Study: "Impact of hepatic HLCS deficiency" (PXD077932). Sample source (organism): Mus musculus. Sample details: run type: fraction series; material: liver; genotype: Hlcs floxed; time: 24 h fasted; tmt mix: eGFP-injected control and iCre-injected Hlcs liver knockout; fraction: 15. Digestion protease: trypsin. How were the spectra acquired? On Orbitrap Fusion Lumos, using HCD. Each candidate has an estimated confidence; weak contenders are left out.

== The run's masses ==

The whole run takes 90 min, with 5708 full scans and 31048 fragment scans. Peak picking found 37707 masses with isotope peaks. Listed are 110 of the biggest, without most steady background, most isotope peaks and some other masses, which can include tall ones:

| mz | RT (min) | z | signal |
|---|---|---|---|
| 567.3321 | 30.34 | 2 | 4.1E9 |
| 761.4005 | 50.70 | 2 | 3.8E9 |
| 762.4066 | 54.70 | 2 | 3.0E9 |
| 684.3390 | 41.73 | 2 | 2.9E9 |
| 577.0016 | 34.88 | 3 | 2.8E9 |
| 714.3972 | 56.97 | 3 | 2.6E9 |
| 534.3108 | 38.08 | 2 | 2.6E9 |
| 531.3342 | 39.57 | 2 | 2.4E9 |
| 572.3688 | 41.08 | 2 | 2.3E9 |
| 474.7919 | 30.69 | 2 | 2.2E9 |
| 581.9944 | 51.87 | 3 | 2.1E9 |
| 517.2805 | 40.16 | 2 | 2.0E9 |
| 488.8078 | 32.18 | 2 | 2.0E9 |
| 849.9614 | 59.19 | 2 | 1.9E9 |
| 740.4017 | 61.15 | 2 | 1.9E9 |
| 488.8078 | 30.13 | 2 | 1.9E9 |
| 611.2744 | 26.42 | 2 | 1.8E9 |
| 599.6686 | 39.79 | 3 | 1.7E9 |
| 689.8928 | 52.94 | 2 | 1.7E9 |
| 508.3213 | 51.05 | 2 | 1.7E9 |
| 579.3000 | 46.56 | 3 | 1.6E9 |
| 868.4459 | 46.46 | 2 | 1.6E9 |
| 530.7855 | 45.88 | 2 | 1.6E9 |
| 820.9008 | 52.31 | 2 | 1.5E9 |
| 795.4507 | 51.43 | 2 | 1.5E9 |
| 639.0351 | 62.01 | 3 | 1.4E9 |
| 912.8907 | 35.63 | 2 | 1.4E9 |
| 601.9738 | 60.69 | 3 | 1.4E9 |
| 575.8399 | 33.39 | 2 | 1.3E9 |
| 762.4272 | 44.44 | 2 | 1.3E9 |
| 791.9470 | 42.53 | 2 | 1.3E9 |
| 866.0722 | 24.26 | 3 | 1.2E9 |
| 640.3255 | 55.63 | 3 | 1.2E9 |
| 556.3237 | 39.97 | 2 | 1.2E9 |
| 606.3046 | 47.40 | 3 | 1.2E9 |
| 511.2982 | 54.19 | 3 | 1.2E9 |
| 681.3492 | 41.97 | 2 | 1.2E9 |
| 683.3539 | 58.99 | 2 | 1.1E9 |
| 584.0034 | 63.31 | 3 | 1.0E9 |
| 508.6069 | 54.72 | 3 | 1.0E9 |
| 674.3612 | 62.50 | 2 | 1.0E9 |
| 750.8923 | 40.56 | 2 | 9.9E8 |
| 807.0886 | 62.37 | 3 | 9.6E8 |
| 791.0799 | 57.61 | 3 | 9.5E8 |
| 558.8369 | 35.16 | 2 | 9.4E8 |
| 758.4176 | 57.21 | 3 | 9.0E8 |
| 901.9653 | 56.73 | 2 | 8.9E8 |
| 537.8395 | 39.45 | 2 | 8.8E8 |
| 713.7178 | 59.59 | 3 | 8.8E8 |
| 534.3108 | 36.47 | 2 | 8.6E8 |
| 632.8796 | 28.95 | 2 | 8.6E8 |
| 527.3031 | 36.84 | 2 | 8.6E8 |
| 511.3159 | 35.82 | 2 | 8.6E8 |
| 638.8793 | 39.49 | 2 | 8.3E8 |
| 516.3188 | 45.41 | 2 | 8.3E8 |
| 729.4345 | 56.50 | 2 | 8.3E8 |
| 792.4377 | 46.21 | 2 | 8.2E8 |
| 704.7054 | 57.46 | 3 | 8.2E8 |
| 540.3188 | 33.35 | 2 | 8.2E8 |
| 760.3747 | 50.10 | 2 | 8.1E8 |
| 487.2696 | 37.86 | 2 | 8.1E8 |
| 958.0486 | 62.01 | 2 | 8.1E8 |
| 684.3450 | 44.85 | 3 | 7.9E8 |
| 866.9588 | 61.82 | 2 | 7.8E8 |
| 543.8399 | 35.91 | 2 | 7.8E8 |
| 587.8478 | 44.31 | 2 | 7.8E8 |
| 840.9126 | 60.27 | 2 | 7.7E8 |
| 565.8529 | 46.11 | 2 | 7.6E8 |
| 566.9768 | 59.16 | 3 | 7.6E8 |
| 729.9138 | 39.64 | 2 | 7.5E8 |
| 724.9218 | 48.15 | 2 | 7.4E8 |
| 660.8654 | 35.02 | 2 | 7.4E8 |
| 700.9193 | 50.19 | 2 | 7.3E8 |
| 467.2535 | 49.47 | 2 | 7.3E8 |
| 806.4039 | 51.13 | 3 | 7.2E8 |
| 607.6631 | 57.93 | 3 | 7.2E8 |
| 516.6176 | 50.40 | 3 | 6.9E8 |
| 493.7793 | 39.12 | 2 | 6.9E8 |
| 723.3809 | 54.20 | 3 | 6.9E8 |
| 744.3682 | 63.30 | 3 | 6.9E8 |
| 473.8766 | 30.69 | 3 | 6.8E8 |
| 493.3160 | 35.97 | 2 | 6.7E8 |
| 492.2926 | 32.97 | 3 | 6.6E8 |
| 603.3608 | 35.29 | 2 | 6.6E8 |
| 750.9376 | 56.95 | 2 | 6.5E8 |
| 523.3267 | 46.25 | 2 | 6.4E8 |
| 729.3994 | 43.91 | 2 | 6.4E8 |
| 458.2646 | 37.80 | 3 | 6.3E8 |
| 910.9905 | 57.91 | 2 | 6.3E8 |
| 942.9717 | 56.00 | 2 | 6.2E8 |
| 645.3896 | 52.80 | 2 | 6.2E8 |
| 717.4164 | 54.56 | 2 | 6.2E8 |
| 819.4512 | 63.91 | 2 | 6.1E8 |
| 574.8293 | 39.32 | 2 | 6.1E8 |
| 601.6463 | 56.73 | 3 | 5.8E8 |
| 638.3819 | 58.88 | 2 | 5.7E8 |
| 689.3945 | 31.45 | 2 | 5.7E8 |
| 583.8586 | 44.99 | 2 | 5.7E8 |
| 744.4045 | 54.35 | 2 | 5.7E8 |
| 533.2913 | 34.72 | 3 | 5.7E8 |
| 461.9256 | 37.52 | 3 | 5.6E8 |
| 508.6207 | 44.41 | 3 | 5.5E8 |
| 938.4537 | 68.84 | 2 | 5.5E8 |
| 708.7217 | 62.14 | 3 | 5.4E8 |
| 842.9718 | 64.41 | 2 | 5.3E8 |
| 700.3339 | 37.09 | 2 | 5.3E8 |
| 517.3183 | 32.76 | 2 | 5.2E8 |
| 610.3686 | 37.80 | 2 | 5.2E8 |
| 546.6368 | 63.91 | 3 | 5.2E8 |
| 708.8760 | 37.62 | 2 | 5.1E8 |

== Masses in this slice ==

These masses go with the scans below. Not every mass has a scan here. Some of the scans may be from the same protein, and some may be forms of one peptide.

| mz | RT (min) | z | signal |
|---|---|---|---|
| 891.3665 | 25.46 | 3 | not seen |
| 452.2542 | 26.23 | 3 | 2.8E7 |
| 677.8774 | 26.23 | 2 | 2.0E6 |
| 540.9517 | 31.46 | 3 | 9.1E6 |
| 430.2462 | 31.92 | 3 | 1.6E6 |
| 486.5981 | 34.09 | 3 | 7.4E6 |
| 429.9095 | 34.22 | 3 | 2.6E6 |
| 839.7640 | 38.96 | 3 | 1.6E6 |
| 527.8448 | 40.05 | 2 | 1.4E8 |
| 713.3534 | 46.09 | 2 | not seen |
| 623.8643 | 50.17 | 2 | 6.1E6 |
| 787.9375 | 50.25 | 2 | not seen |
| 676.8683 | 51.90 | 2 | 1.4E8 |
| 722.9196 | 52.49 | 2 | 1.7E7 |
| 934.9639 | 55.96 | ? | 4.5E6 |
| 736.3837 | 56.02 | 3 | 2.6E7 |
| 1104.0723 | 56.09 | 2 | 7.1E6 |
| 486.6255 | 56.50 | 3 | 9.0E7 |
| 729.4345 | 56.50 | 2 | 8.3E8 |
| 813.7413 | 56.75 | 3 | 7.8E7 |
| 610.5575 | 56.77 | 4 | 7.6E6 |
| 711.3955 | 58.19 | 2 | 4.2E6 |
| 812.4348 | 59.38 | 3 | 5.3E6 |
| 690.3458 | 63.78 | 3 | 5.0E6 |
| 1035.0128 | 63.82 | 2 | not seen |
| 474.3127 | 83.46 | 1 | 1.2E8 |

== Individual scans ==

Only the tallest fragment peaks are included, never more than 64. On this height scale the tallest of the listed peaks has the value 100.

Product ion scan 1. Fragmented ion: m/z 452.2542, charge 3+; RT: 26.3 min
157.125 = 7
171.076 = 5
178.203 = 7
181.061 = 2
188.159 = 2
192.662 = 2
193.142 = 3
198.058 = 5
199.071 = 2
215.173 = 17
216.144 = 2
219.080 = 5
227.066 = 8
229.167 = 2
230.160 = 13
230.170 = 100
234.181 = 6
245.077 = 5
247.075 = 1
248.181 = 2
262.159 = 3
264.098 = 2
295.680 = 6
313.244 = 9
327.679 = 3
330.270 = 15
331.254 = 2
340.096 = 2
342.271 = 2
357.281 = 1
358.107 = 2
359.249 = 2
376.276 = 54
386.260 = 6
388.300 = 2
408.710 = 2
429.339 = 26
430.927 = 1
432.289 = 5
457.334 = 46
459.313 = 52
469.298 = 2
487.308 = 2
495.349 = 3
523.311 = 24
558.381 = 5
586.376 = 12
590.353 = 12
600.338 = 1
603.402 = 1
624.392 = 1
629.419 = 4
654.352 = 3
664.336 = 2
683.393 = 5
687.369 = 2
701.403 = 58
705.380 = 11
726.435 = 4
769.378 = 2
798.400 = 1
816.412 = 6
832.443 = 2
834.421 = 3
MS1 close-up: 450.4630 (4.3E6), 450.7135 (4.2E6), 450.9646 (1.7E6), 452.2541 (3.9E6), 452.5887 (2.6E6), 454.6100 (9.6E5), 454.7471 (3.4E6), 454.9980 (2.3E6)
Ion assignments: y1 at 376.276, y2 at 523.311, y2 2+ at 262.159, y3 at 654.352, y3 2+ at 327.679, y4 at 769.378, b2 at 457.334, b3 at 586.376, b4 at 701.403, b5 at 832.443, y1-NH3 at 359.249, y2-CH4SO at 459.313, y2-CH4SO 2+ at 230.160, y3-CH4SO at 590.353, y3-CH4SO 2+ at 295.680, y4-CH4SO at 705.380, y5-CH4SO at 834.421, b4-H2O at 683.393, a1 at 330.270, a2 at 429.339, a3 at 558.381, int(DM-CO) at 219.080, int(ED-H2O) at 227.066, int(ED) at 245.077, int(DM) at 247.075, cleaved tag at 230.170
Suggested sequence: K(+229.16)VEDMM(+15.99)K(+229.16)
Confidence in the match: 65%
Protein: Elongation factor 2 (Eef2, P58252), if the peptide is right

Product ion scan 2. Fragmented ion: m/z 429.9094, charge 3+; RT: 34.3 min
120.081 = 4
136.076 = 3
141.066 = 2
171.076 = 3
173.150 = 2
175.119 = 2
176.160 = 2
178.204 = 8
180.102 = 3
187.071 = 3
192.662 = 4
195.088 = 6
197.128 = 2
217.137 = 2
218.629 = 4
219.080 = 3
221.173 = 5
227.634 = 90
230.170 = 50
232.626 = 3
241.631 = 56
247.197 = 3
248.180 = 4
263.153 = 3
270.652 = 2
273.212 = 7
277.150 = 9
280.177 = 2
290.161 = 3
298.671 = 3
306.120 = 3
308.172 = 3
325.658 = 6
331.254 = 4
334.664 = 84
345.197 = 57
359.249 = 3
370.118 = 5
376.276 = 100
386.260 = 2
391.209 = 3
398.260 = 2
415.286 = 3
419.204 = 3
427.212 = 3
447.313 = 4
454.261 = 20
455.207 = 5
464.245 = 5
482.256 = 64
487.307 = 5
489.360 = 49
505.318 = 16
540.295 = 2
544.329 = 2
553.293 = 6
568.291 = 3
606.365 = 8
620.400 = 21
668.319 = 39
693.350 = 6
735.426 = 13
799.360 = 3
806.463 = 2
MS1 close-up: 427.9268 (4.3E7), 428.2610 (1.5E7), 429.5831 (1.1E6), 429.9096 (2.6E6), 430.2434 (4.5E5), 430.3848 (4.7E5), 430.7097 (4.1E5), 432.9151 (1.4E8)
Ion assignments: y1 at 376.276, y2 at 489.360, y3 at 620.400, y4 at 735.426, y5 at 806.463, b1 at 345.197, b2 at 482.256, b2 2+ at 241.631, b3 at 553.293, b3 2+ at 277.150, b4 at 668.319, b4 2+ at 334.664, b5 at 799.360, y1-NH3 at 359.249, b2-H2O at 464.245, b2-H2O 2+ at 232.626, b4-H2O 2+ at 325.658, a2 at 454.261, int(AD) at 187.071, cleaved tag at 230.170
Suggested sequence: (+229.16)-DHADMLK(+229.16)
Confidence in the match: 99%
Protein: Vitamin K-dependent gamma-carboxylase (Ggcx, Q9QYC7)

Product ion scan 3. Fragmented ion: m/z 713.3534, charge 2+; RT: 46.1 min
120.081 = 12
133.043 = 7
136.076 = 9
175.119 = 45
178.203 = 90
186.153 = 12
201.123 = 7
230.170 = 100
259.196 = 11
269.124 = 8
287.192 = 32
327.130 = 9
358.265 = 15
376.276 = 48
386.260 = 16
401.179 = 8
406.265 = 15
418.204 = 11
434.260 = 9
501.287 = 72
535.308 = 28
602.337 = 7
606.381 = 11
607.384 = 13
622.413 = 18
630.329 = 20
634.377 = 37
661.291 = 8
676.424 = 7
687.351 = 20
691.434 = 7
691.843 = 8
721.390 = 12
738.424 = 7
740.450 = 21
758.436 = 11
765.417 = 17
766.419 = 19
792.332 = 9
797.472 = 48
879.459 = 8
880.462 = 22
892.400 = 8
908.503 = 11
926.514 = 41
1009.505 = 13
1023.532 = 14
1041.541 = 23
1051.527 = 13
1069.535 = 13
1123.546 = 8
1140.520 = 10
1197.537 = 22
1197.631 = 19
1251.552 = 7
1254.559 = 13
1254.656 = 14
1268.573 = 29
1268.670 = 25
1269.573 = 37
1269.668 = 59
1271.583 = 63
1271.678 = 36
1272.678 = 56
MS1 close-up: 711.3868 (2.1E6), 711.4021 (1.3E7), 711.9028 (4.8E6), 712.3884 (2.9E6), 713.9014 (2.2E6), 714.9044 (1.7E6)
Ion assignments: y1 at 175.119, y3 at 418.204, y5 at 661.291, y6 at 792.332, b1 at 287.192, b2 at 434.260, b3 at 535.308, b4 at 634.377, b5 at 765.417, b6 at 879.459, y3-NH3 at 401.179, a1 at 259.196, a2 at 406.265, a4 at 606.381, immonium F at 120.081, cleaved tag at 230.170
Suggested sequence: (+229.16)-GFTVMNENER
Confidence in the match: 99%
Protein: Choline-phosphate cytidylyltransferase A (Pcyt1a, P49586)

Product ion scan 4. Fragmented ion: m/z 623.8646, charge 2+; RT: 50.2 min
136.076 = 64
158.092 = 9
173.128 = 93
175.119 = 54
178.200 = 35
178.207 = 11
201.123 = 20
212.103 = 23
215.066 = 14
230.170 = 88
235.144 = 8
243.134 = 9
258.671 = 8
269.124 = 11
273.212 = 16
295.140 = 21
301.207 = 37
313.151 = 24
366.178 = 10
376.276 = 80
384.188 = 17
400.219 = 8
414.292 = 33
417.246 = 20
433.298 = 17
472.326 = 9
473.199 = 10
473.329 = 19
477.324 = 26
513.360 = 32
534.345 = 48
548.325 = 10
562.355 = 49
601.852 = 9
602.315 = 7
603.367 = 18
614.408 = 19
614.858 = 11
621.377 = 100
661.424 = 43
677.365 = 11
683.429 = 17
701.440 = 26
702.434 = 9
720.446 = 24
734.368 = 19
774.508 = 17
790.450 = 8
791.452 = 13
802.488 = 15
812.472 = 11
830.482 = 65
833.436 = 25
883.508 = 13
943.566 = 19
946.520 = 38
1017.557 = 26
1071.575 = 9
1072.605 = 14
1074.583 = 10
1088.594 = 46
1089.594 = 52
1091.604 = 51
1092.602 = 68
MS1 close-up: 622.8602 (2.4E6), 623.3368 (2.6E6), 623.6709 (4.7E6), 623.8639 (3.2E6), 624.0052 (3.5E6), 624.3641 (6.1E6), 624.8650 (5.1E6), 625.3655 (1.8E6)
Ion assignments: y1 at 175.119, y3 at 417.246, y6 at 734.368, y7 at 833.436, y8 at 946.520, b1 at 301.207, b2 at 414.292, b3 at 513.360, b4 at 614.408, b5 at 701.440, b6 at 830.482, b7 at 943.566, b8 at 1072.605, y1-NH3 at 158.092, y3-NH3 at 400.219, b5-H2O at 683.429, b6-H2O at 812.472, a1 at 273.212, a6 at 802.488, parent-H2O 2+ at 614.858, cleaved tag at 230.170
Suggested sequence: (+229.16)-ALVTSELER
Confidence in the match: 99%
Protein: Protein FAM136A (Fam136a, Q9CR98)

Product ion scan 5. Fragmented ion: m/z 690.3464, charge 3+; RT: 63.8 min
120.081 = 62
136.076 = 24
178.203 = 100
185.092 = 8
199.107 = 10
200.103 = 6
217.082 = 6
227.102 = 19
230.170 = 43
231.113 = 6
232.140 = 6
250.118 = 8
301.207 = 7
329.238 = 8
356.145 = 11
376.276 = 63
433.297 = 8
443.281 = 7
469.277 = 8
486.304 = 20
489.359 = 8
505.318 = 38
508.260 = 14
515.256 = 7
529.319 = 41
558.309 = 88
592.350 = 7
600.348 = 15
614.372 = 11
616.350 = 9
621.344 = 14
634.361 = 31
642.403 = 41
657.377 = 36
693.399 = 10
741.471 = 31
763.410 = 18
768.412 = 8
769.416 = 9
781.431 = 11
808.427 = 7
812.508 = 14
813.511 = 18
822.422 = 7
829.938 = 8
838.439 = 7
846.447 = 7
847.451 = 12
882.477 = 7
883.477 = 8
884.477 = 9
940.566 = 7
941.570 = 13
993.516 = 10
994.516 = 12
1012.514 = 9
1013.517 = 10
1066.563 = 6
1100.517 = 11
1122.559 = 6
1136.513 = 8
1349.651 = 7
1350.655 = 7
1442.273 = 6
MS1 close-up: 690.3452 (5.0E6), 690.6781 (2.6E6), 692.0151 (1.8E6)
Ion assignments: y4 at 486.304, y5 at 600.348, y6 at 763.410, b1 at 329.238, b2 at 443.281, b3 at 558.309, b4 at 657.377, b6 at 883.477, b7 at 1012.514, y4-NH3 at 469.277, y7-CH4SO at 846.447, y8-CH4SO at 993.516, y9-CH4SO at 1122.559, int(PEE) at 356.145, immonium F at 120.081, immonium Y at 136.076, cleaved tag at 230.170, b6 isotope at 884.477, y8-CH4SO isotope at 994.516, b7 isotope at 1013.517
Suggested sequence: (+229.16)-VNDVPEEFM(+15.99)YNPLTR
Confidence in the match: 99%
Protein: Protein transport protein Sec24A (Sec24a, Q3U2P1)
Probable second peptide in the scan: (+229.16)-AVEIVAQEM(+15.99)M(+15.99)TDLPSTFEEK(+229.16) [z=4] - y1 at 376.276, y2 at 505.318, b3 at 529.319, y3 at 634.361, b4 at 642.403, b5 at 741.471, y4 at 781.431, b6 at 812.508, y5 at 882.477, b7 at 940.566, y7 at 1066.563

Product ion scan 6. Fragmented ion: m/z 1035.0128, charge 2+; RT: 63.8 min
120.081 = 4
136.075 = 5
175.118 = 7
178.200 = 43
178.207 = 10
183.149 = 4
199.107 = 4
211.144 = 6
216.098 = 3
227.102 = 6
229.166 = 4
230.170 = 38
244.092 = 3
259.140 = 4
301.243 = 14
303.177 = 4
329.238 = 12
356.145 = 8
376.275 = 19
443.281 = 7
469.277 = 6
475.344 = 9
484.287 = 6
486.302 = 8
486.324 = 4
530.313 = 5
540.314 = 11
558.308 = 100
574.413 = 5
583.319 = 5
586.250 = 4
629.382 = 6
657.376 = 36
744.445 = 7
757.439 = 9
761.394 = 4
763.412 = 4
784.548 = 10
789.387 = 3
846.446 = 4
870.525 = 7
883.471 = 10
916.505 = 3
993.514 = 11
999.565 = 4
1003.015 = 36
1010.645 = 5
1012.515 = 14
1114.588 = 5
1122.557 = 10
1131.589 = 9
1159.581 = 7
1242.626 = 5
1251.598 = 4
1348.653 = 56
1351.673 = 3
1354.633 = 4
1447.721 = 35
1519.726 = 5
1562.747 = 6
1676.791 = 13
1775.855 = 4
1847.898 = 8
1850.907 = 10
The same neutral mass as scan 5, at another charge and at about the same time. Recurring here: scan 5's b1, b2, b3, b4, b6, b7, y4 and y6.
Ion assignments: y1 at 175.118, y4 at 486.302, y6 at 763.412, b1 at 329.238, b2 at 443.281, b3 at 558.308, b4 at 657.376, b6 at 883.471, b7 at 1012.515, b8 at 1159.581, y2-NH3 at 259.140, y4-NH3 at 469.277, y5-NH3 at 583.319, y7-CH4SO at 846.446, y8-CH4SO at 993.514, y9-CH4SO at 1122.557, y10-CH4SO at 1251.598, y11-CH4SO at 1348.653, y12-CH4SO at 1447.721, y13-CH4SO at 1562.747, y14-CH4SO at 1676.791, b9-CH4SO at 1242.626, b11-CH4SO at 1519.726, b13-H2O at 1775.855, a1 at 301.243, a3 at 530.313, a4 at 629.382, a8 at 1131.589, parent-CH4SO 2+ at 1003.015, int(PEE) at 356.145, immonium F at 120.081, immonium Y at 136.075, cleaved tag at 230.170
Suggested sequence: (+229.16)-VNDVPEEFM(+15.99)YNPLTR
Confidence in the match: 99%
Protein: Protein transport protein Sec24A (Sec24a, Q3U2P1)

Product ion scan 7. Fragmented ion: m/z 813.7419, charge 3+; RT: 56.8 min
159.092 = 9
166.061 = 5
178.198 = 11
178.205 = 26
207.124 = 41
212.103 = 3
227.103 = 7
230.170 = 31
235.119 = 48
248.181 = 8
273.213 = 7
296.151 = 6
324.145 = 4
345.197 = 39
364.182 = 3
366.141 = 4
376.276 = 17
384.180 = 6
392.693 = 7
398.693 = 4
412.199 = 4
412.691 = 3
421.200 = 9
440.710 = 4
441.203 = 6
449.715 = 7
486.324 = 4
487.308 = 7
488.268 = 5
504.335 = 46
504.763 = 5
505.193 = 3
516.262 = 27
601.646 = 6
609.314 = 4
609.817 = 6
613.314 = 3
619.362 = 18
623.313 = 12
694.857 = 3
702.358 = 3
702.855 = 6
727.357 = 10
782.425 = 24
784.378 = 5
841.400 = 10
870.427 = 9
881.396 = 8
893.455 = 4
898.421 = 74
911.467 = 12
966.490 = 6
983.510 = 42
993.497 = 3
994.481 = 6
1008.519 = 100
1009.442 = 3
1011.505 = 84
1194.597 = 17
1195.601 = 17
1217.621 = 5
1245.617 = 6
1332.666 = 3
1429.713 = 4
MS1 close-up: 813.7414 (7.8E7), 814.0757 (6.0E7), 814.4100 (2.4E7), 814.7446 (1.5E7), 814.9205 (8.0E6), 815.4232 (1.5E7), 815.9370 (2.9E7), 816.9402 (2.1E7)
Ion assignments: y1 at 376.276, y2 at 504.335, y3 at 619.362, y4 at 782.425, y5 at 911.467, y6 at 1008.519, y6 2+ at 504.763, y7 at 1194.597, b1 at 345.197, b3 at 516.262, b4 at 613.314, b5 at 727.357, b6 at 784.378, b7 at 841.400, b8 at 898.421, b9 at 1011.505, b11 at 1245.617, b11 2+ at 623.313, y2-H2O at 486.324, y2-NH3 at 487.308, y5-H2O at 893.455, b8-NH3 at 881.396, b9-H2O at 993.497, b9-NH3 at 994.481, a3 at 488.268, a8 at 870.427, a9 at 983.510, a11 at 1217.621, int(PH-CO) at 207.124, int(NP) at 212.103, int(PE) at 227.103, int(PH) at 235.119, int(HW-CO) at 296.151, int(HW) at 324.145, int(PHW) at 421.200, int(PEYD) at 505.193, immonium W at 159.092, cleaved tag at 230.170, y7 isotope at 1195.601
Suggested sequence: (+229.16)-N(+0.98)GNPNGGGLPHWPEYDQK(+229.16)
Confidence in the match: 98%
Protein: Carboxylesterase 1D (Ces1d, Q8VCT4)

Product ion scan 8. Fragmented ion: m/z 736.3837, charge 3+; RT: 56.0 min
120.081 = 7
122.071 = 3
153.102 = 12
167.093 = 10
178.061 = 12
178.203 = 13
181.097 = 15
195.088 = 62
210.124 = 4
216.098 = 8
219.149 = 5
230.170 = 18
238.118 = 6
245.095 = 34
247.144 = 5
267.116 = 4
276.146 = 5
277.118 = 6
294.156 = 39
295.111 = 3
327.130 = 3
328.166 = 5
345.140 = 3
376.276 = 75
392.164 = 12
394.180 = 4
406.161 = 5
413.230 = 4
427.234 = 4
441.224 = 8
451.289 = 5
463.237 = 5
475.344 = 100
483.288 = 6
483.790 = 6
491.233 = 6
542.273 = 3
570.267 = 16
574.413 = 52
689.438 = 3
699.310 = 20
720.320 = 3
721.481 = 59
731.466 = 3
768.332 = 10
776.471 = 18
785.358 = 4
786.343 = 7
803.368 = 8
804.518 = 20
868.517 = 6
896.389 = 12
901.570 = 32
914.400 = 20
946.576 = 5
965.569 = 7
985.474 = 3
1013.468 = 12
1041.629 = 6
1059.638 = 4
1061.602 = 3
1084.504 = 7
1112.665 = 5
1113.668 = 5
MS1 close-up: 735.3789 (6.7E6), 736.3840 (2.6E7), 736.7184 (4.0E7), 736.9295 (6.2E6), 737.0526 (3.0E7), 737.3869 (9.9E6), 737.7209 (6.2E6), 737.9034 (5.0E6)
Ion assignments: y1 at 376.276, y2 at 475.344, y3 at 574.413, y4 at 721.481, y5 at 868.517, y6 at 965.569, y6 2+ at 483.288, b2 at 195.088, b3 at 294.156, b4 at 441.224, b5 at 570.267, b6 at 699.310, b7 at 786.343, b8 at 914.400, b9 at 1013.468, b10 at 1084.504, y5-CH4SO at 804.518, y6-CH4SO at 901.570, y6-CH4SO 2+ at 451.289, y8-CH4SO at 1059.638, b3-H2O at 276.146, b7-H2O at 768.332, b8-H2O at 896.389, a2 at 167.093, a4 at 413.230, a5 at 542.273, a9 at 985.474, int(SQ) at 216.098, int(VF-CO) at 219.149, int(PM(+15.99)) at 245.095, int(VF) at 247.144, int(M(+15.99)F-CO) at 267.116, int(FE) at 277.118, int(M(+15.99)F) at 295.111, int(ESQ-H2O) at 327.130, int(ESQ) at 345.140, int(PM(+15.99)F) at 392.164, int(M(+15.99)FV) at 394.180, int(FEE) at 406.161, int(PM(+15.99)FV) at 491.233, immonium F at 120.081, cleaved tag at 230.170, y6 2+ isotope at 483.790
Suggested sequence: GHVFEESQVAGTPM(+15.99)FVVK(+229.16)
Confidence in the match: 98%
Protein: Elongation factor 2 (Eef2, P58252)

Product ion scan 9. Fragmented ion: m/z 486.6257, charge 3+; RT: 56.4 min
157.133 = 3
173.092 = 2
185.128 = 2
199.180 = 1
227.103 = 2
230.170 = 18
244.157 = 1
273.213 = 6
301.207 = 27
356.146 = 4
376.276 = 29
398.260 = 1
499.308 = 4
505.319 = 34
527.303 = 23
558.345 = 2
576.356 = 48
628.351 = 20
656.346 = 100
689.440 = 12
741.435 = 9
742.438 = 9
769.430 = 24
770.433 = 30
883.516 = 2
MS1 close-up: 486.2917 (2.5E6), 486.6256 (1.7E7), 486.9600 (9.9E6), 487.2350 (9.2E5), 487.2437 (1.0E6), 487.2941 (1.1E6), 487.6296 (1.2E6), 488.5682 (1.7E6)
Ion assignments: y1 at 376.276, y2 at 505.319, y3 at 576.356, y4 at 689.440, b1 at 301.207, b2 at 398.260, b3 at 527.303, b4 at 656.346, b5 at 769.430, y2-H2O 2+ at 244.157, y3-H2O at 558.345, a1 at 273.213, a3 at 499.308, a4 at 628.351, a5 at 741.435, int(LA-CO) at 157.133, int(LA) at 185.128, int(PE) at 227.103, int(PEE) at 356.146, cleaved tag at 230.170
Suggested sequence: (+229.16)-APEEILAEK(+229.16)
Confidence in the match: 99%
Protein: Carboxylesterase 1D (Ces1d, Q8VCT4) (or a close relative)

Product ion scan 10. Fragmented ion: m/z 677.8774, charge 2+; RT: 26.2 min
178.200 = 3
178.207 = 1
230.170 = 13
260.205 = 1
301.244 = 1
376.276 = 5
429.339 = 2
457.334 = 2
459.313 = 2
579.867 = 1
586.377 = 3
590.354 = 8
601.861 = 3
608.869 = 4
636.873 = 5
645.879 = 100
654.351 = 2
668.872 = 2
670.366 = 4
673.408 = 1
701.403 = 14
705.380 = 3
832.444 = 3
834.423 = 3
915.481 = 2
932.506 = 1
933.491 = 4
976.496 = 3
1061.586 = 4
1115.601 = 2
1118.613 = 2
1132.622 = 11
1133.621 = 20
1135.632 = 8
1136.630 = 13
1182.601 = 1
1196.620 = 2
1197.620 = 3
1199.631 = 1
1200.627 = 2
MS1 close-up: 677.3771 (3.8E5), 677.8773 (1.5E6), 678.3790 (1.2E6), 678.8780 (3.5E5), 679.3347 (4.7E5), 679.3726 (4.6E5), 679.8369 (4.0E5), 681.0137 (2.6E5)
Ion assignments: y1 at 376.276, y3 at 654.351, b2 at 457.334, b3 at 586.377, b4 at 701.403, b5 at 832.444, y2-CH4SO at 459.313, y3-CH4SO at 590.354, y4-CH4SO at 705.380, y5-CH4SO at 834.423, y6-CH4SO at 933.491, b6-CH4SO at 915.481, a2 at 429.339, a4 at 673.408, parent-CH4SO 2+ at 645.879, parent-H2O 2+ at 668.872, cleaved tag at 230.170
Suggested sequence: K(+229.16)VEDMM(+15.99)K(+229.16)
Confidence in the match: 55%
Other possibilities: (+229.16)-KVEDMM(+15.99)K(+229.16) (5%); K(+229.16)VEDM(+15.99)MK(+229.16) (5%)
Protein: Elongation factor 2 (Eef2, P58252), if the peptide is right

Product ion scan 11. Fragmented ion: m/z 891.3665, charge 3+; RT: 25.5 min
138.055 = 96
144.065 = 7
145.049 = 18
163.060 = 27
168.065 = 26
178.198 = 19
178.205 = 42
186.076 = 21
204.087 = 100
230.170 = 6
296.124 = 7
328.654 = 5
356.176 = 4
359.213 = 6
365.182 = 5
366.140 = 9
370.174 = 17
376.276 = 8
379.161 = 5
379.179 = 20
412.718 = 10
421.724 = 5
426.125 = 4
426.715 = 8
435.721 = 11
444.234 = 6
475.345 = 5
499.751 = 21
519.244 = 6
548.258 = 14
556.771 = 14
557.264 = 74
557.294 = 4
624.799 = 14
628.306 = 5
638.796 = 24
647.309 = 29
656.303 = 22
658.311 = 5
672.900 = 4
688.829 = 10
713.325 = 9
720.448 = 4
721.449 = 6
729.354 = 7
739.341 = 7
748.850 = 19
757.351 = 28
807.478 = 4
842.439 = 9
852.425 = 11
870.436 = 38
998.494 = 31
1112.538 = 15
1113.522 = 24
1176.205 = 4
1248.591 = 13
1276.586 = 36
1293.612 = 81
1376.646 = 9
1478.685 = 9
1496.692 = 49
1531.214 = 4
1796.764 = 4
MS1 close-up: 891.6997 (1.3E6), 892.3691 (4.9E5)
Ion assignments: b1 at 359.213, b7 at 870.436, b7-H2O at 852.425, ox HexNAc fragment at 138.055, ox HexNAc fragment at 144.065, ox HexNAc-2H2O at 168.065, ox HexNAc-H2O at 186.076, ox HexNAc at 204.087, ox HexHexNAc at 366.140, Y1 2+ at 647.309, Y2 2+ at 748.850, Y1 at 1293.612, Y2 at 1496.692, int(TGPN) at 370.174, cleaved tag at 230.170
Suggested sequence: (+229.16)-EAATGPN(+1581.56)DS
Confidence in the match: 90%
Protein: Transcription factor Sp9 (Sp9, Q64HY3)

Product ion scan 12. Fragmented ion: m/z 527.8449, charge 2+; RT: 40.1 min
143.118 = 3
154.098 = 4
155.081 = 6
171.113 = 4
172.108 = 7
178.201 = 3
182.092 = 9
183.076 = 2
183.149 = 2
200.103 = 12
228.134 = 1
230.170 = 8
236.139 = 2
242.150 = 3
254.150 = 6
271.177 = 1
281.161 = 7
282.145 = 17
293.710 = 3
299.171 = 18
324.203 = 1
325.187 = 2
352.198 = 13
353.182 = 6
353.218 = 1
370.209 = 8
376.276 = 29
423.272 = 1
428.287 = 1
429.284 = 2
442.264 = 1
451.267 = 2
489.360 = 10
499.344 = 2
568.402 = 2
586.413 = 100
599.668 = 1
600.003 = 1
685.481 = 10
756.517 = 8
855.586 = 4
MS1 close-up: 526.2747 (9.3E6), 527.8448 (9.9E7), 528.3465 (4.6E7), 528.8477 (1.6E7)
Ion assignments: y1 at 376.276, y2 at 489.360, y3 at 586.413, y4 at 685.481, y5 at 756.517, y6 at 855.586, b2 at 200.103, b3 at 299.171, b4 at 370.209, y3-H2O at 568.402, b2-H2O at 182.092, b2-NH3 at 183.076, b3-H2O at 281.161, b3-NH3 at 282.145, b4-H2O at 352.198, b4-NH3 at 353.182, b5-H2O at 451.267, a2 at 172.108, a3 at 271.177, int(AV-CO) at 143.118, int(AV) at 171.113, int(AVA) at 242.150, cleaved tag at 230.170
Suggested sequence: QAVAVPLK(+229.16)
Confidence in the match: 99%
Protein: Formimidoyltransferase-cyclodeaminase (Ftcd, Q91XD4)

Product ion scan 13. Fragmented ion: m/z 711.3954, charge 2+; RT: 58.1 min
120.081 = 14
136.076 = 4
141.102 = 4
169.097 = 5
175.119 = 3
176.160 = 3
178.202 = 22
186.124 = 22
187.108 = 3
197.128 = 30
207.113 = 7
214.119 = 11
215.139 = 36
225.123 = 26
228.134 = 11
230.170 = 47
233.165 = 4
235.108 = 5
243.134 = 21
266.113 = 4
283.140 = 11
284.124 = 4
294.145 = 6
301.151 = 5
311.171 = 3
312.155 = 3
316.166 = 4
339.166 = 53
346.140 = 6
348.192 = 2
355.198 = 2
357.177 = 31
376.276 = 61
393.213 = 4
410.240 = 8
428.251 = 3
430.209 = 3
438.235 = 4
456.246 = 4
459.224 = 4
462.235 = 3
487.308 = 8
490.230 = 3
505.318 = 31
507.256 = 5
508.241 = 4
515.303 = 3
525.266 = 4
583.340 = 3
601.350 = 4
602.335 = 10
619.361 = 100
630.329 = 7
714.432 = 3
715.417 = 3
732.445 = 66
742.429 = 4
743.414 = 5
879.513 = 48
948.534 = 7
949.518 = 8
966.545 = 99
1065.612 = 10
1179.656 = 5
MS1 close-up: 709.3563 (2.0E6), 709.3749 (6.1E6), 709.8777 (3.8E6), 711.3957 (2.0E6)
Ion assignments: y1 at 376.276, y2 at 505.318, y3 at 619.361, y4 at 732.445, y5 at 879.513, y6 at 966.545, y7 at 1065.612, y8 at 1179.656, b2 at 243.134, b3 at 357.177, b4 at 456.246, y2-H2O at 487.308, y3-H2O at 601.350, y3-NH3 at 602.335, y4-H2O at 714.432, y4-NH3 at 715.417, y6-H2O at 948.534, y6-NH3 at 949.518, b2-H2O at 225.123, b3-H2O at 339.166, b4-H2O at 438.235, b5-H2O at 525.266, a2 at 215.139, a4 at 428.251, int(VS-H2O) at 169.097, int(NV-CO) at 186.124, int(VS) at 187.108, int(SF-CO) at 207.113, int(NV) at 214.119, int(LN) at 228.134, int(SF) at 235.108, int(NVS-H2O) at 283.140, int(NVS) at 301.151, int(SFI) at 348.192, int(SFIN) at 462.235, immonium F at 120.081, cleaved tag at 230.170
Suggested sequence: ELNVSFINEK(+229.16)
Confidence in the match: 99%
Protein: Choline-phosphate cytidylyltransferase A (Pcyt1a, P49586) (or a close relative)

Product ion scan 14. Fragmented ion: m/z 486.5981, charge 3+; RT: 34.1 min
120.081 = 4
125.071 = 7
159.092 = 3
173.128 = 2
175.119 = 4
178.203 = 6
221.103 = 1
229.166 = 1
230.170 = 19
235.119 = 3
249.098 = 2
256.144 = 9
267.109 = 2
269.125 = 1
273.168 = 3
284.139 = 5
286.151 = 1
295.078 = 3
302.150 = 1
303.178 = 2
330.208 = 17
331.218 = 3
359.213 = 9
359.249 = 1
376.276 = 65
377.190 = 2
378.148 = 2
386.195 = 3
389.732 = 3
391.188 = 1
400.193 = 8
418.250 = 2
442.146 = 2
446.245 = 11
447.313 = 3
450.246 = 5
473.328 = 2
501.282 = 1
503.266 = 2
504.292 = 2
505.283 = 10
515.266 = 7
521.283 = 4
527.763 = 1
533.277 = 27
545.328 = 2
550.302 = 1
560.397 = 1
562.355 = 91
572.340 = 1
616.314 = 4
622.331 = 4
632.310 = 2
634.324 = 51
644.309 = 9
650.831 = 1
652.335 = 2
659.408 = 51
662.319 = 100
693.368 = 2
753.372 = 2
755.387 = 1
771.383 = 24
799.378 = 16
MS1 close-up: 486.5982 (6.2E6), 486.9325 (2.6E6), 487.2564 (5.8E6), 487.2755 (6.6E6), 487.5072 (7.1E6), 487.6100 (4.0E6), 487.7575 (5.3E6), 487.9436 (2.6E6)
Ion assignments: y1 at 376.276, y2 at 562.355, y3 at 659.408, y3 2+ at 330.208, b1 at 359.213, b2 at 446.245, b3 at 533.277, b4 at 662.319, b5 at 799.378, b5 2+ at 400.193, y1-NH3 at 359.249, y2-NH3 at 545.328, y2-NH3 2+ at 273.168, b3-H2O at 515.266, b4-H2O at 644.309, b5-H2O 2+ at 391.188, a1 at 331.218, a2 at 418.250, a3 at 505.283, a4 at 634.324, a5 at 771.383, int(HP) at 235.119, int(EH-H2O) at 249.098, int(PW-CO) at 256.144, int(EH) at 267.109, int(PW) at 284.139, immonium W at 159.092, cleaved tag at 230.170
Suggested sequence: (+229.16)-ESSEHPWK(+229.16)
Confidence in the match: 99%
Protein: C-type lectin domain family 2 member D (Clec2d, Q91V08) (or a close relative)

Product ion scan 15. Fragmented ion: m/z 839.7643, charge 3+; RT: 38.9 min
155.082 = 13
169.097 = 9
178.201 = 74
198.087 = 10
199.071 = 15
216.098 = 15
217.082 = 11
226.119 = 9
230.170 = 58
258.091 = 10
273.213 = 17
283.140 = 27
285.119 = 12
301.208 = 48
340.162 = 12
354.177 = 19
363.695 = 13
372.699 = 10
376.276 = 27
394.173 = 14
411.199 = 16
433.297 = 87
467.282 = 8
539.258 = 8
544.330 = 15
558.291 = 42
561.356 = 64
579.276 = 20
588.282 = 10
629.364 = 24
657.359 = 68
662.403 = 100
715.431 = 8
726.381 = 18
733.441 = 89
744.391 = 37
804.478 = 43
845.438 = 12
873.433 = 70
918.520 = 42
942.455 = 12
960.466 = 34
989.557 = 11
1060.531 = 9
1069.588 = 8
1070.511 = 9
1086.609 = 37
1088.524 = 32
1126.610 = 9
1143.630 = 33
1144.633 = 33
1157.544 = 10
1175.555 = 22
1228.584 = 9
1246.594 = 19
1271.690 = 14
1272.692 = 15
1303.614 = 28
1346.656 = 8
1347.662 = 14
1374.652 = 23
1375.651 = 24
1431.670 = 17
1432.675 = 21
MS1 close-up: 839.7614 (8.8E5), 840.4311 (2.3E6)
Ion assignments: y1 at 376.276, y2 at 433.297, y3 at 561.356, y4 at 662.403, y5 at 733.441, y6 at 804.478, y7 at 918.520, y8 at 989.557, y9 at 1086.609, y10 at 1143.630, y12 at 1271.690, b1 at 301.208, b3 at 558.291, b4 at 657.359, b5 at 744.391, b6 at 873.433, b7 at 960.466, b8 at 1088.524, b9 at 1175.555, b10 at 1246.594, b11 at 1303.614, b12 at 1374.652, b13 at 1431.670, y3-NH3 at 544.330, y5-H2O at 715.431, y9-NH3 at 1069.588, y10-NH3 at 1126.610, b5-H2O at 726.381, b7-H2O at 942.455, b8-H2O at 1070.511, b9-H2O at 1157.544, b10-H2O at 1228.584, a1 at 273.213, a4 at 629.364, a6 at 845.438, a8 at 1060.531, a12 at 1346.656, int(GP) at 155.082, int(PA) at 169.097, int(SQ-H2O) at 198.087, int(SE-H2O) at 199.071, int(SQ) at 216.098, int(SE) at 217.082, int(AGP) at 226.119, int(PC(+57.02)) at 258.091, int(PAN) at 283.140, int(GPAN) at 340.162, int(PANA) at 354.177, cleaved tag at 230.170, y10 isotope at 1144.633, y12 isotope at 1272.692, b12 isotope at 1375.651, b13 isotope at 1432.675
Suggested sequence: (+229.16)-APC(+57.02)VSESQSAGAGPANAATQGK(+229.16)
Confidence in the match: 99%
Protein: PALM2-AKAP2 fusion protein (Pakap, O54931)

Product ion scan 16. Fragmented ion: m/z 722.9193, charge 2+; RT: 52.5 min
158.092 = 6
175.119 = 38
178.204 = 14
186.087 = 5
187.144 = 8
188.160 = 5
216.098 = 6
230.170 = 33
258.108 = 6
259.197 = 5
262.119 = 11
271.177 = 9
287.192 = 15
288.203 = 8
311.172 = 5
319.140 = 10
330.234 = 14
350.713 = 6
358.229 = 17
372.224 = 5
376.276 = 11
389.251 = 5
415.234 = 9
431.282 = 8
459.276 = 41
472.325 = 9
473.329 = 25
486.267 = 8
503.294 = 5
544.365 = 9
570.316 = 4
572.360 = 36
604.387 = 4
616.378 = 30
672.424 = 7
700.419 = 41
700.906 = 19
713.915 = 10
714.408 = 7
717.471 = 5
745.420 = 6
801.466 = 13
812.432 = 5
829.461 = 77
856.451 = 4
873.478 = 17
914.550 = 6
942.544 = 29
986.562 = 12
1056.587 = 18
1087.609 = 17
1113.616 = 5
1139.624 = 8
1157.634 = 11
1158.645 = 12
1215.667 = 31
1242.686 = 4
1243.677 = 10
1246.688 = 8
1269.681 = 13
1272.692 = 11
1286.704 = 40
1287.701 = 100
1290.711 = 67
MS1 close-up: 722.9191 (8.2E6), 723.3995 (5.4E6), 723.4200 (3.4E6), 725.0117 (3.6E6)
Ion assignments: y1 at 175.119, y2 at 288.203, y3 at 389.251, y4 at 503.294, y5 at 616.378, y6 at 745.420, y7 at 873.478, y8 at 986.562, y9 at 1087.609, y10 at 1158.645, b1 at 287.192, b2 at 358.229, b3 at 459.276, b4 at 572.360, b5 at 700.419, b6 at 829.461, b7 at 942.544, b8 at 1056.587, b9 at 1157.634, y1-NH3 at 158.092, y2-NH3 at 271.177, y3-NH3 at 372.224, y4-NH3 at 486.267, y7-NH3 at 856.451, b6-NH3 at 812.432, b9-H2O at 1139.624, a1 at 259.197, a2 at 330.234, a3 at 431.282, a4 at 544.365, a5 at 672.424, a6 at 801.466, a7 at 914.550, parent-H2O 2+ at 713.915, parent-NH3 2+ at 714.408, int(NT) at 216.098, int(QE) at 258.108, cleaved tag at 230.170
Suggested sequence: (+229.16)-GATIQELNTIR
Confidence in the match: 99%
Protein: Glycerate kinase (Glyctk, A0A0R4J1H2)

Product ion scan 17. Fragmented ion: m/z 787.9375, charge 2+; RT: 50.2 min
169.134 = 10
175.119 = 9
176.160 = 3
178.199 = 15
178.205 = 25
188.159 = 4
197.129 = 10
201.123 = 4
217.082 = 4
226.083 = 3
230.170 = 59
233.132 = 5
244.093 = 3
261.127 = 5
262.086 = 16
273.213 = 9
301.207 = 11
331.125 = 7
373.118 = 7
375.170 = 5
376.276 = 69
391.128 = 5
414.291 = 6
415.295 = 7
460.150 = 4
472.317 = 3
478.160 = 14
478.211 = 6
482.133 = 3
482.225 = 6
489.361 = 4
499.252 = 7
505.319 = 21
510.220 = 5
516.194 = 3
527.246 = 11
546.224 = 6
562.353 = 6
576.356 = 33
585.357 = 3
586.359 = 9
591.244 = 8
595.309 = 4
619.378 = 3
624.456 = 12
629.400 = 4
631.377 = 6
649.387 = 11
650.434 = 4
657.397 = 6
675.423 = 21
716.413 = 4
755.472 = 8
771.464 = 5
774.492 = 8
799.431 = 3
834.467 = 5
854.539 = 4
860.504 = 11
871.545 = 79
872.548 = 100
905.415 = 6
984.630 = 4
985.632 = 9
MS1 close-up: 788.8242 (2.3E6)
Ion assignments: y1 at 376.276, y2 at 505.319, y3 at 576.356, y4 at 675.423, y5 at 774.492, y6 at 871.545, y7 at 984.630, b2 at 201.123, b5 at 591.244, b5-CH4SO at 527.246, int(SEN) at 331.125, int(ENM(+15.99)-H2O) at 373.118, int(NM(+15.99)I) at 375.170, int(ENM(+15.99)) at 391.128, int(SENM(+15.99)) at 478.160, cleaved tag at 230.170
Suggested sequence: ISENM(+15.99)IPVVAEK(+229.16)
Confidence in the match: 99%
Protein: Carboxylesterase 1D (Ces1d, Q8VCT4)

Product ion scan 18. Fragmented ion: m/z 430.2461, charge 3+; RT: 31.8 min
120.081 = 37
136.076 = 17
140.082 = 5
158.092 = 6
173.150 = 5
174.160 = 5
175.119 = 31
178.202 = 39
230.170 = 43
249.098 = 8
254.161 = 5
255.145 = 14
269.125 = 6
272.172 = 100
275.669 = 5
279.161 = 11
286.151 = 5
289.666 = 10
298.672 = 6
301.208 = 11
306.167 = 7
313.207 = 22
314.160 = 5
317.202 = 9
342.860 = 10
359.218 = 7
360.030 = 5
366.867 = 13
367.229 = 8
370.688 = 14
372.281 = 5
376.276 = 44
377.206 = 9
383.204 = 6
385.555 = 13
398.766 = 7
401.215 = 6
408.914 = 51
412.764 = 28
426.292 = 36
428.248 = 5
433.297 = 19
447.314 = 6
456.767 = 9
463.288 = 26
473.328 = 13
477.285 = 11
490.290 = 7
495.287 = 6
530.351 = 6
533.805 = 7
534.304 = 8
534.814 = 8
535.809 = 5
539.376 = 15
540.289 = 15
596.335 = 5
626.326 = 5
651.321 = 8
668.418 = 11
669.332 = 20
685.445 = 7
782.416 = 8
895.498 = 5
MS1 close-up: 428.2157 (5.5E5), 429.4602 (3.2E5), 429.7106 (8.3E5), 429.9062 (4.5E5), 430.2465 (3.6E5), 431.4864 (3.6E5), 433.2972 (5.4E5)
Ion assignments: y1 at 175.119, y2 at 272.172, y3 at 401.215, y4 2+ at 279.161, y7 2+ at 456.767, b1 at 377.206, b2 at 490.290, y1-NH3 at 158.092, y2-H2O at 254.161, y2-NH3 at 255.145, y3-H2O at 383.204, y4-NH3 at 540.289, y5-NH3 at 669.332, y6-NH3 at 782.416, y7-NH3 at 895.498, b2-CH4SO at 426.292, b3-CH4SO at 539.376, b4-CH4SO at 668.418, parent-CH4SO 3+ at 408.914, cleaved tag at 230.170
Suggested sequence: (+229.16)-M(+15.99)LLEREPR
Confidence in the match: 99%
Protein: 3 beta-hydroxysteroid dehydrogenase type 7 (Hsd3b7, Q9EQC1)

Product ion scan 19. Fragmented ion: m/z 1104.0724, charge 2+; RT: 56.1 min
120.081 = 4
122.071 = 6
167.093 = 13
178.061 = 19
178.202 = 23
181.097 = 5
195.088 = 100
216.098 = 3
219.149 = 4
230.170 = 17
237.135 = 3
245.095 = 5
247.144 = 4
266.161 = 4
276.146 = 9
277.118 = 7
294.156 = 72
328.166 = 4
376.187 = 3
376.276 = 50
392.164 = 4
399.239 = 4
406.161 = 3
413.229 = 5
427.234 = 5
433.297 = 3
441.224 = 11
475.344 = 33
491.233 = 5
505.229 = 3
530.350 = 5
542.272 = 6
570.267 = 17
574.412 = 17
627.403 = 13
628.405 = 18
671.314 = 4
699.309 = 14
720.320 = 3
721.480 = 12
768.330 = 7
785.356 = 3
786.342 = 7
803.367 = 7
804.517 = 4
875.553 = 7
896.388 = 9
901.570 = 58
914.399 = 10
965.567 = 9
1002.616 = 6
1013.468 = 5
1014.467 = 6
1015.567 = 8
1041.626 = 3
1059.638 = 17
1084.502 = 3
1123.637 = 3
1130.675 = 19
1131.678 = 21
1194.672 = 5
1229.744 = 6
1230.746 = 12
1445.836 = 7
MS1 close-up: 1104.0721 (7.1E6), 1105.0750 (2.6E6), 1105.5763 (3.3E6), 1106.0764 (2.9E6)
Same neutral mass as scan 8, in a different charge state and at about the same time. The peaks in common include that scan's b8, b9, b10, y1, y2, y3, y4 and y6.
Ion assignments: y1 at 376.276, y2 at 475.344, y3 at 574.412, y4 at 721.480, y6 at 965.567, y8 at 1123.637, y9 at 1194.672, b2 at 195.088, b3 at 294.156, b4 at 441.224, b5 at 570.267, b6 at 699.309, b7 at 786.342, b8 at 914.399, b9 at 1013.468, b10 at 1084.502, y5-CH4SO at 804.517, y6-CH4SO at 901.570, y7-CH4SO at 1002.616, y8-CH4SO at 1059.638, y9-CH4SO at 1130.675, y10-CH4SO at 1229.744, b3-H2O at 276.146, b7-H2O at 768.330, b8-H2O at 896.388, a2 at 167.093, a3 at 266.161, a4 at 413.229, a5 at 542.272, a6 at 671.314, int(SQ) at 216.098, int(VF-CO) at 219.149, int(HV) at 237.135, int(PM(+15.99)) at 245.095, int(VF) at 247.144, int(FE) at 277.118, int(VFE) at 376.187, int(PM(+15.99)F) at 392.164, int(FEE) at 406.161, int(PM(+15.99)FV) at 491.233, int(VFEE) at 505.229, immonium F at 120.081, cleaved tag at 230.170, b9 isotope at 1014.467, y9-CH4SO isotope at 1131.678
Suggested sequence: GHVFEESQVAGTPM(+15.99)FVVK(+229.16)
Confidence in the match: 98%
Protein: Elongation factor 2 (Eef2, P58252)

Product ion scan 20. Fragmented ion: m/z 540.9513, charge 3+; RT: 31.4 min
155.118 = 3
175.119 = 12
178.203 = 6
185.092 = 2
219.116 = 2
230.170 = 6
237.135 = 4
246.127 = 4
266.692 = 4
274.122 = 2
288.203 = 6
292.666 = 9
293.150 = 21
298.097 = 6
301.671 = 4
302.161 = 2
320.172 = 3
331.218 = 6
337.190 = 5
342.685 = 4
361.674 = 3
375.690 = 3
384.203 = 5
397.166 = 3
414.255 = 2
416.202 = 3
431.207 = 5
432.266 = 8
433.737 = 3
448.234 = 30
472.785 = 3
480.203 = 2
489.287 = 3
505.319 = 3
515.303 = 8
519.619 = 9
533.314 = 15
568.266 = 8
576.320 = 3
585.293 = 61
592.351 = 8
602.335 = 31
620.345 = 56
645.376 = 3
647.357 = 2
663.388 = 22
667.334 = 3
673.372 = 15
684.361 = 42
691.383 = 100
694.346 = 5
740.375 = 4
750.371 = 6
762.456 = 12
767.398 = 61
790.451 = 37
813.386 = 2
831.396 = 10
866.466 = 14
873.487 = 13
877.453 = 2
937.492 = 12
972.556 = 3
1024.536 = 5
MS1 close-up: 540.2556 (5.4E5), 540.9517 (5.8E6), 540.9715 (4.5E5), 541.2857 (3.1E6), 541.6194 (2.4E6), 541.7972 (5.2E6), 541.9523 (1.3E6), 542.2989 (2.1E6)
Ion assignments: y1 at 175.119, y2 at 288.203, y3 at 448.234, y4 at 585.293, y4 2+ at 293.150, y5 at 684.361, y5 2+ at 342.685, y6 at 831.396, y6 2+ at 416.202, b1 at 331.218, b2 at 432.266, b3 at 533.314, b4 at 620.345, b5 at 691.383, b6 at 790.451, b7 at 937.492, y3-NH3 at 431.207, y4-NH3 at 568.266, y6-CH4SO at 767.398, y6-CH4SO 2+ at 384.203, y7-CH4SO at 866.466, y9-CH4SO at 1024.536, b2-H2O at 414.255, b3-H2O at 515.303, b4-H2O at 602.335, b5-H2O at 673.372, b7-CH4SO at 873.487, b8-CH4SO at 972.556, a3 at 505.319, a4 at 592.351, a5 at 663.388, a6 at 762.456, parent-CH4SO 3+ at 519.619, int(VH) at 237.135, int(C(+57.02)L-CO) at 246.127, int(C(+57.02)L) at 274.122, int(HC(+57.02)) at 298.097, int(VHC(+57.02)) at 397.166, cleaved tag at 230.170
Suggested sequence: (+229.16)-TTTSAVM(+15.99)VHC(+57.02)LR
Confidence in the match: 99%
Protein: Carboxylesterase 1D (Ces1d, Q8VCT4)

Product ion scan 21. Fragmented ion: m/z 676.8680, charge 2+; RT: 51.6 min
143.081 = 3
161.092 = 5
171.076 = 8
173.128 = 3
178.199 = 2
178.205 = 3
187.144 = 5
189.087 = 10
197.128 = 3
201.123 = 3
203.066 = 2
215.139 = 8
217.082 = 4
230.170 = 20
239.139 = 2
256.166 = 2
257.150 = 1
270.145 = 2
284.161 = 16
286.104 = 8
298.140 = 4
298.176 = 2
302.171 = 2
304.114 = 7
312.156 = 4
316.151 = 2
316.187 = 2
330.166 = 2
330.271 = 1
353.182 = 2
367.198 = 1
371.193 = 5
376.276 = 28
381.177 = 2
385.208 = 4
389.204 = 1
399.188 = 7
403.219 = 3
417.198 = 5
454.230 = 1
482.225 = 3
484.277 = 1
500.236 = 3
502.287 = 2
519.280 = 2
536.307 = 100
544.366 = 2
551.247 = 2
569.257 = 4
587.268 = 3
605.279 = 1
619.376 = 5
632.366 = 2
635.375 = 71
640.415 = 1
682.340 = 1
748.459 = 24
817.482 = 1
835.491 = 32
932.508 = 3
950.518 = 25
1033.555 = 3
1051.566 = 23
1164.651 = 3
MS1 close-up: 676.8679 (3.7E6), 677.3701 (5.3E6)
Ion assignments: y1 at 376.276, y2 at 536.307, y3 at 635.375, y4 at 748.459, y5 at 835.491, y6 at 950.518, y7 at 1051.566, y8 at 1164.651, b2 at 189.087, b3 at 302.171, b4 at 403.219, b6 at 605.279, y2-NH3 at 519.280, y5-H2O at 817.482, y6-H2O at 932.508, y7-H2O at 1033.555, b2-H2O at 171.076, b3-H2O at 284.161, b4-H2O at 385.208, b5-H2O at 500.236, b6-H2O at 587.268, a2 at 161.092, int(SL-CO) at 173.128, int(TL-CO) at 187.144, int(TL-H2O) at 197.128, int(SL) at 201.123, int(DS) at 203.066, int(TL) at 215.139, int(TD) at 217.082, int(TDS-H2O) at 286.104, int(DSL-H2O) at 298.140, int(TLT-H2O) at 298.176, int(TDS) at 304.114, int(LTD-H2O) at 312.156, int(DSL) at 316.151, int(TLT) at 316.187, int(LTD) at 330.166, int(LTDS) at 417.198, cleaved tag at 230.170
Suggested sequence: STLTDSLVC(+57.02)K(+229.16)
Confidence in the match: 99%
Protein: Elongation factor 2 (Eef2, P58252)

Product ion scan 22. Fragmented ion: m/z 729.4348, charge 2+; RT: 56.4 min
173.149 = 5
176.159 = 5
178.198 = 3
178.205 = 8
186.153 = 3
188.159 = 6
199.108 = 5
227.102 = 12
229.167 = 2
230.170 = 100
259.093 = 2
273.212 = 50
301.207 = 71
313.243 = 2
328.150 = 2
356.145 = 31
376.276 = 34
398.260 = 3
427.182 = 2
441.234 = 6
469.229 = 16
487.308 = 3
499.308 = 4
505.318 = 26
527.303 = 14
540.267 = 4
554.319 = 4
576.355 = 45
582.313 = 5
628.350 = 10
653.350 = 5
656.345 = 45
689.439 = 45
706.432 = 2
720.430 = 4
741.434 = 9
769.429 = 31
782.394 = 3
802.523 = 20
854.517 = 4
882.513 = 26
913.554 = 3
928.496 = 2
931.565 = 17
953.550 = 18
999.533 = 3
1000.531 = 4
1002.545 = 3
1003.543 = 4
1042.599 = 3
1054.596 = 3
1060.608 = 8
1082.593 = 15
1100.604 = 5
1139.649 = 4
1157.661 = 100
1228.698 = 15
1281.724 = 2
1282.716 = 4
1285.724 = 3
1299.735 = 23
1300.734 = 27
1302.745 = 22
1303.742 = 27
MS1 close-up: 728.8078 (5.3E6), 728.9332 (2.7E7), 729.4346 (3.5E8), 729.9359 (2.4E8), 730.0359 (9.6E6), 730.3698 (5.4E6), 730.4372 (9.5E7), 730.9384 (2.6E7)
Same neutral mass as scan 9, in a different charge state and at about the same time. The peaks in common include scan 9's b2, b3, b4, b5, y1, y2, y3 and y4.
Ion assignments: y1 at 376.276, y2 at 505.318, y3 at 576.355, y4 at 689.439, y5 at 802.523, y6 at 931.565, y7 at 1060.608, y8 at 1157.661, b1 at 301.207, b2 at 398.260, b3 at 527.303, b4 at 656.345, b5 at 769.429, b6 at 882.513, b7 at 953.550, b8 at 1082.593, y2-H2O at 487.308, y6-H2O at 913.554, y7-H2O at 1042.599, y8-H2O at 1139.649, a1 at 273.212, a3 at 499.308, a4 at 628.350, a5 at 741.434, a6 at 854.517, a8 at 1054.596, parent-H2O 2+ at 720.430, int(PE-CO) at 199.108, int(PE) at 227.102, int(EE) at 259.093, int(PEE) at 356.145, int(PEEI) at 469.229, int(PEEIL) at 582.313, int(PEEILA) at 653.350, cleaved tag at 230.170
Suggested sequence: (+229.16)-APEEILAEK(+229.16)
Confidence in the match: 99%
Protein: Carboxylesterase 1D (Ces1d, Q8VCT4) (or a close relative)

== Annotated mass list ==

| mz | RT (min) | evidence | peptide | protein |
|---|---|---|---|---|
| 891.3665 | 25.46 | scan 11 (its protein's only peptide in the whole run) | (+229.16)-EAATGPN(+1581.56)DS | Sp9 (rests on one peptide) |
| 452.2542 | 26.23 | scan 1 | K(+229.16)VEDMM(+15.99)K(+229.16) (uncertain) | Eef2, if the peptide is right |
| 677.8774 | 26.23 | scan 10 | K(+229.16)VEDMM(+15.99)K(+229.16) (uncertain) | Eef2, if the peptide is right |
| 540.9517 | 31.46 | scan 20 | (+229.16)-TTTSAVM(+15.99)VHC(+57.02)LR | Ces1d |
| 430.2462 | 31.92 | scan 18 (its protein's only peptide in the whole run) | (+229.16)-M(+15.99)LLEREPR | Hsd3b7 (rests on one peptide) |
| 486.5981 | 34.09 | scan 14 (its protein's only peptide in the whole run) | (+229.16)-ESSEHPWK(+229.16) | Clec2d (or a close relative) (rests on one peptide) |
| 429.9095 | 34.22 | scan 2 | (+229.16)-DHADMLK(+229.16) | Ggcx |
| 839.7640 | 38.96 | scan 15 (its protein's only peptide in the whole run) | (+229.16)-APC(+57.02)VSESQSAGAGPANAATQGK(+229.16) | Pakap (rests on one peptide) |
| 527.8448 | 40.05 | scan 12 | QAVAVPLK(+229.16) | Ftcd |
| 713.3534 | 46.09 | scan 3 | (+229.16)-GFTVMNENER | Pcyt1a |
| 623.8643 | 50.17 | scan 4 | (+229.16)-ALVTSELER | Fam136a |
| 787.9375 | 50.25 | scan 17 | ISENM(+15.99)IPVVAEK(+229.16) | Ces1d |
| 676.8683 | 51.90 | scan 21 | STLTDSLVC(+57.02)K(+229.16) | Eef2 |
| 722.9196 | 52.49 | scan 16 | (+229.16)-GATIQELNTIR | Glyctk |
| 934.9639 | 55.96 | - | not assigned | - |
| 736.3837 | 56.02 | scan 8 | GHVFEESQVAGTPM(+15.99)FVVK(+229.16) | Eef2 |
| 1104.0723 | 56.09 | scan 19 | GHVFEESQVAGTPM(+15.99)FVVK(+229.16) | Eef2 |
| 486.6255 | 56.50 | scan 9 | (+229.16)-APEEILAEK(+229.16) | Ces1d (or a close relative) |
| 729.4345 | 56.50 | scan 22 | (+229.16)-APEEILAEK(+229.16) | Ces1d (or a close relative) |
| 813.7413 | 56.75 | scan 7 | (+229.16)-N(+0.98)GNPNGGGLPHWPEYDQK(+229.16) | Ces1d |
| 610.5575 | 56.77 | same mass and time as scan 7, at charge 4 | (+229.16)-N(+0.98)GNPNGGGLPHWPEYDQK(+229.16) | Ces1d |
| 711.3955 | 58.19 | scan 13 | ELNVSFINEK(+229.16) | Pcyt1a (or a close relative) |
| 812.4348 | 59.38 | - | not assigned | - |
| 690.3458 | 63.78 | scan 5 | (+229.16)-VNDVPEEFM(+15.99)YNPLTR | Sec24a |
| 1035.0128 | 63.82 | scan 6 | (+229.16)-VNDVPEEFM(+15.99)YNPLTR | Sec24a |
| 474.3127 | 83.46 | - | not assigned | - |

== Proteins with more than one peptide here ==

- Scans 3 and 13: 2 peptides of Choline-phosphate cytidylyltransferase A (Pcyt1a, P49586). These scans cover residues 123-132 and 229-238 of its 367 residues. 1 of the peptides could also come from a close relative.
- Scans 7, 9, 17, 20 and 22: 4 peptides of Carboxylesterase 1D (Ces1d, Q8VCT4). These scans cover residues 275-286, 330-338, 389-400 and 504-521 of its 565 residues. 1 of the peptides could also come from a close relative.
- Scans 8, 19 and 21: 2 peptides of Elongation factor 2 (Eef2, P58252). These scans cover residues 33-42 and 768-785 of its 858 residues. Scans 1 and 10 may belong here too.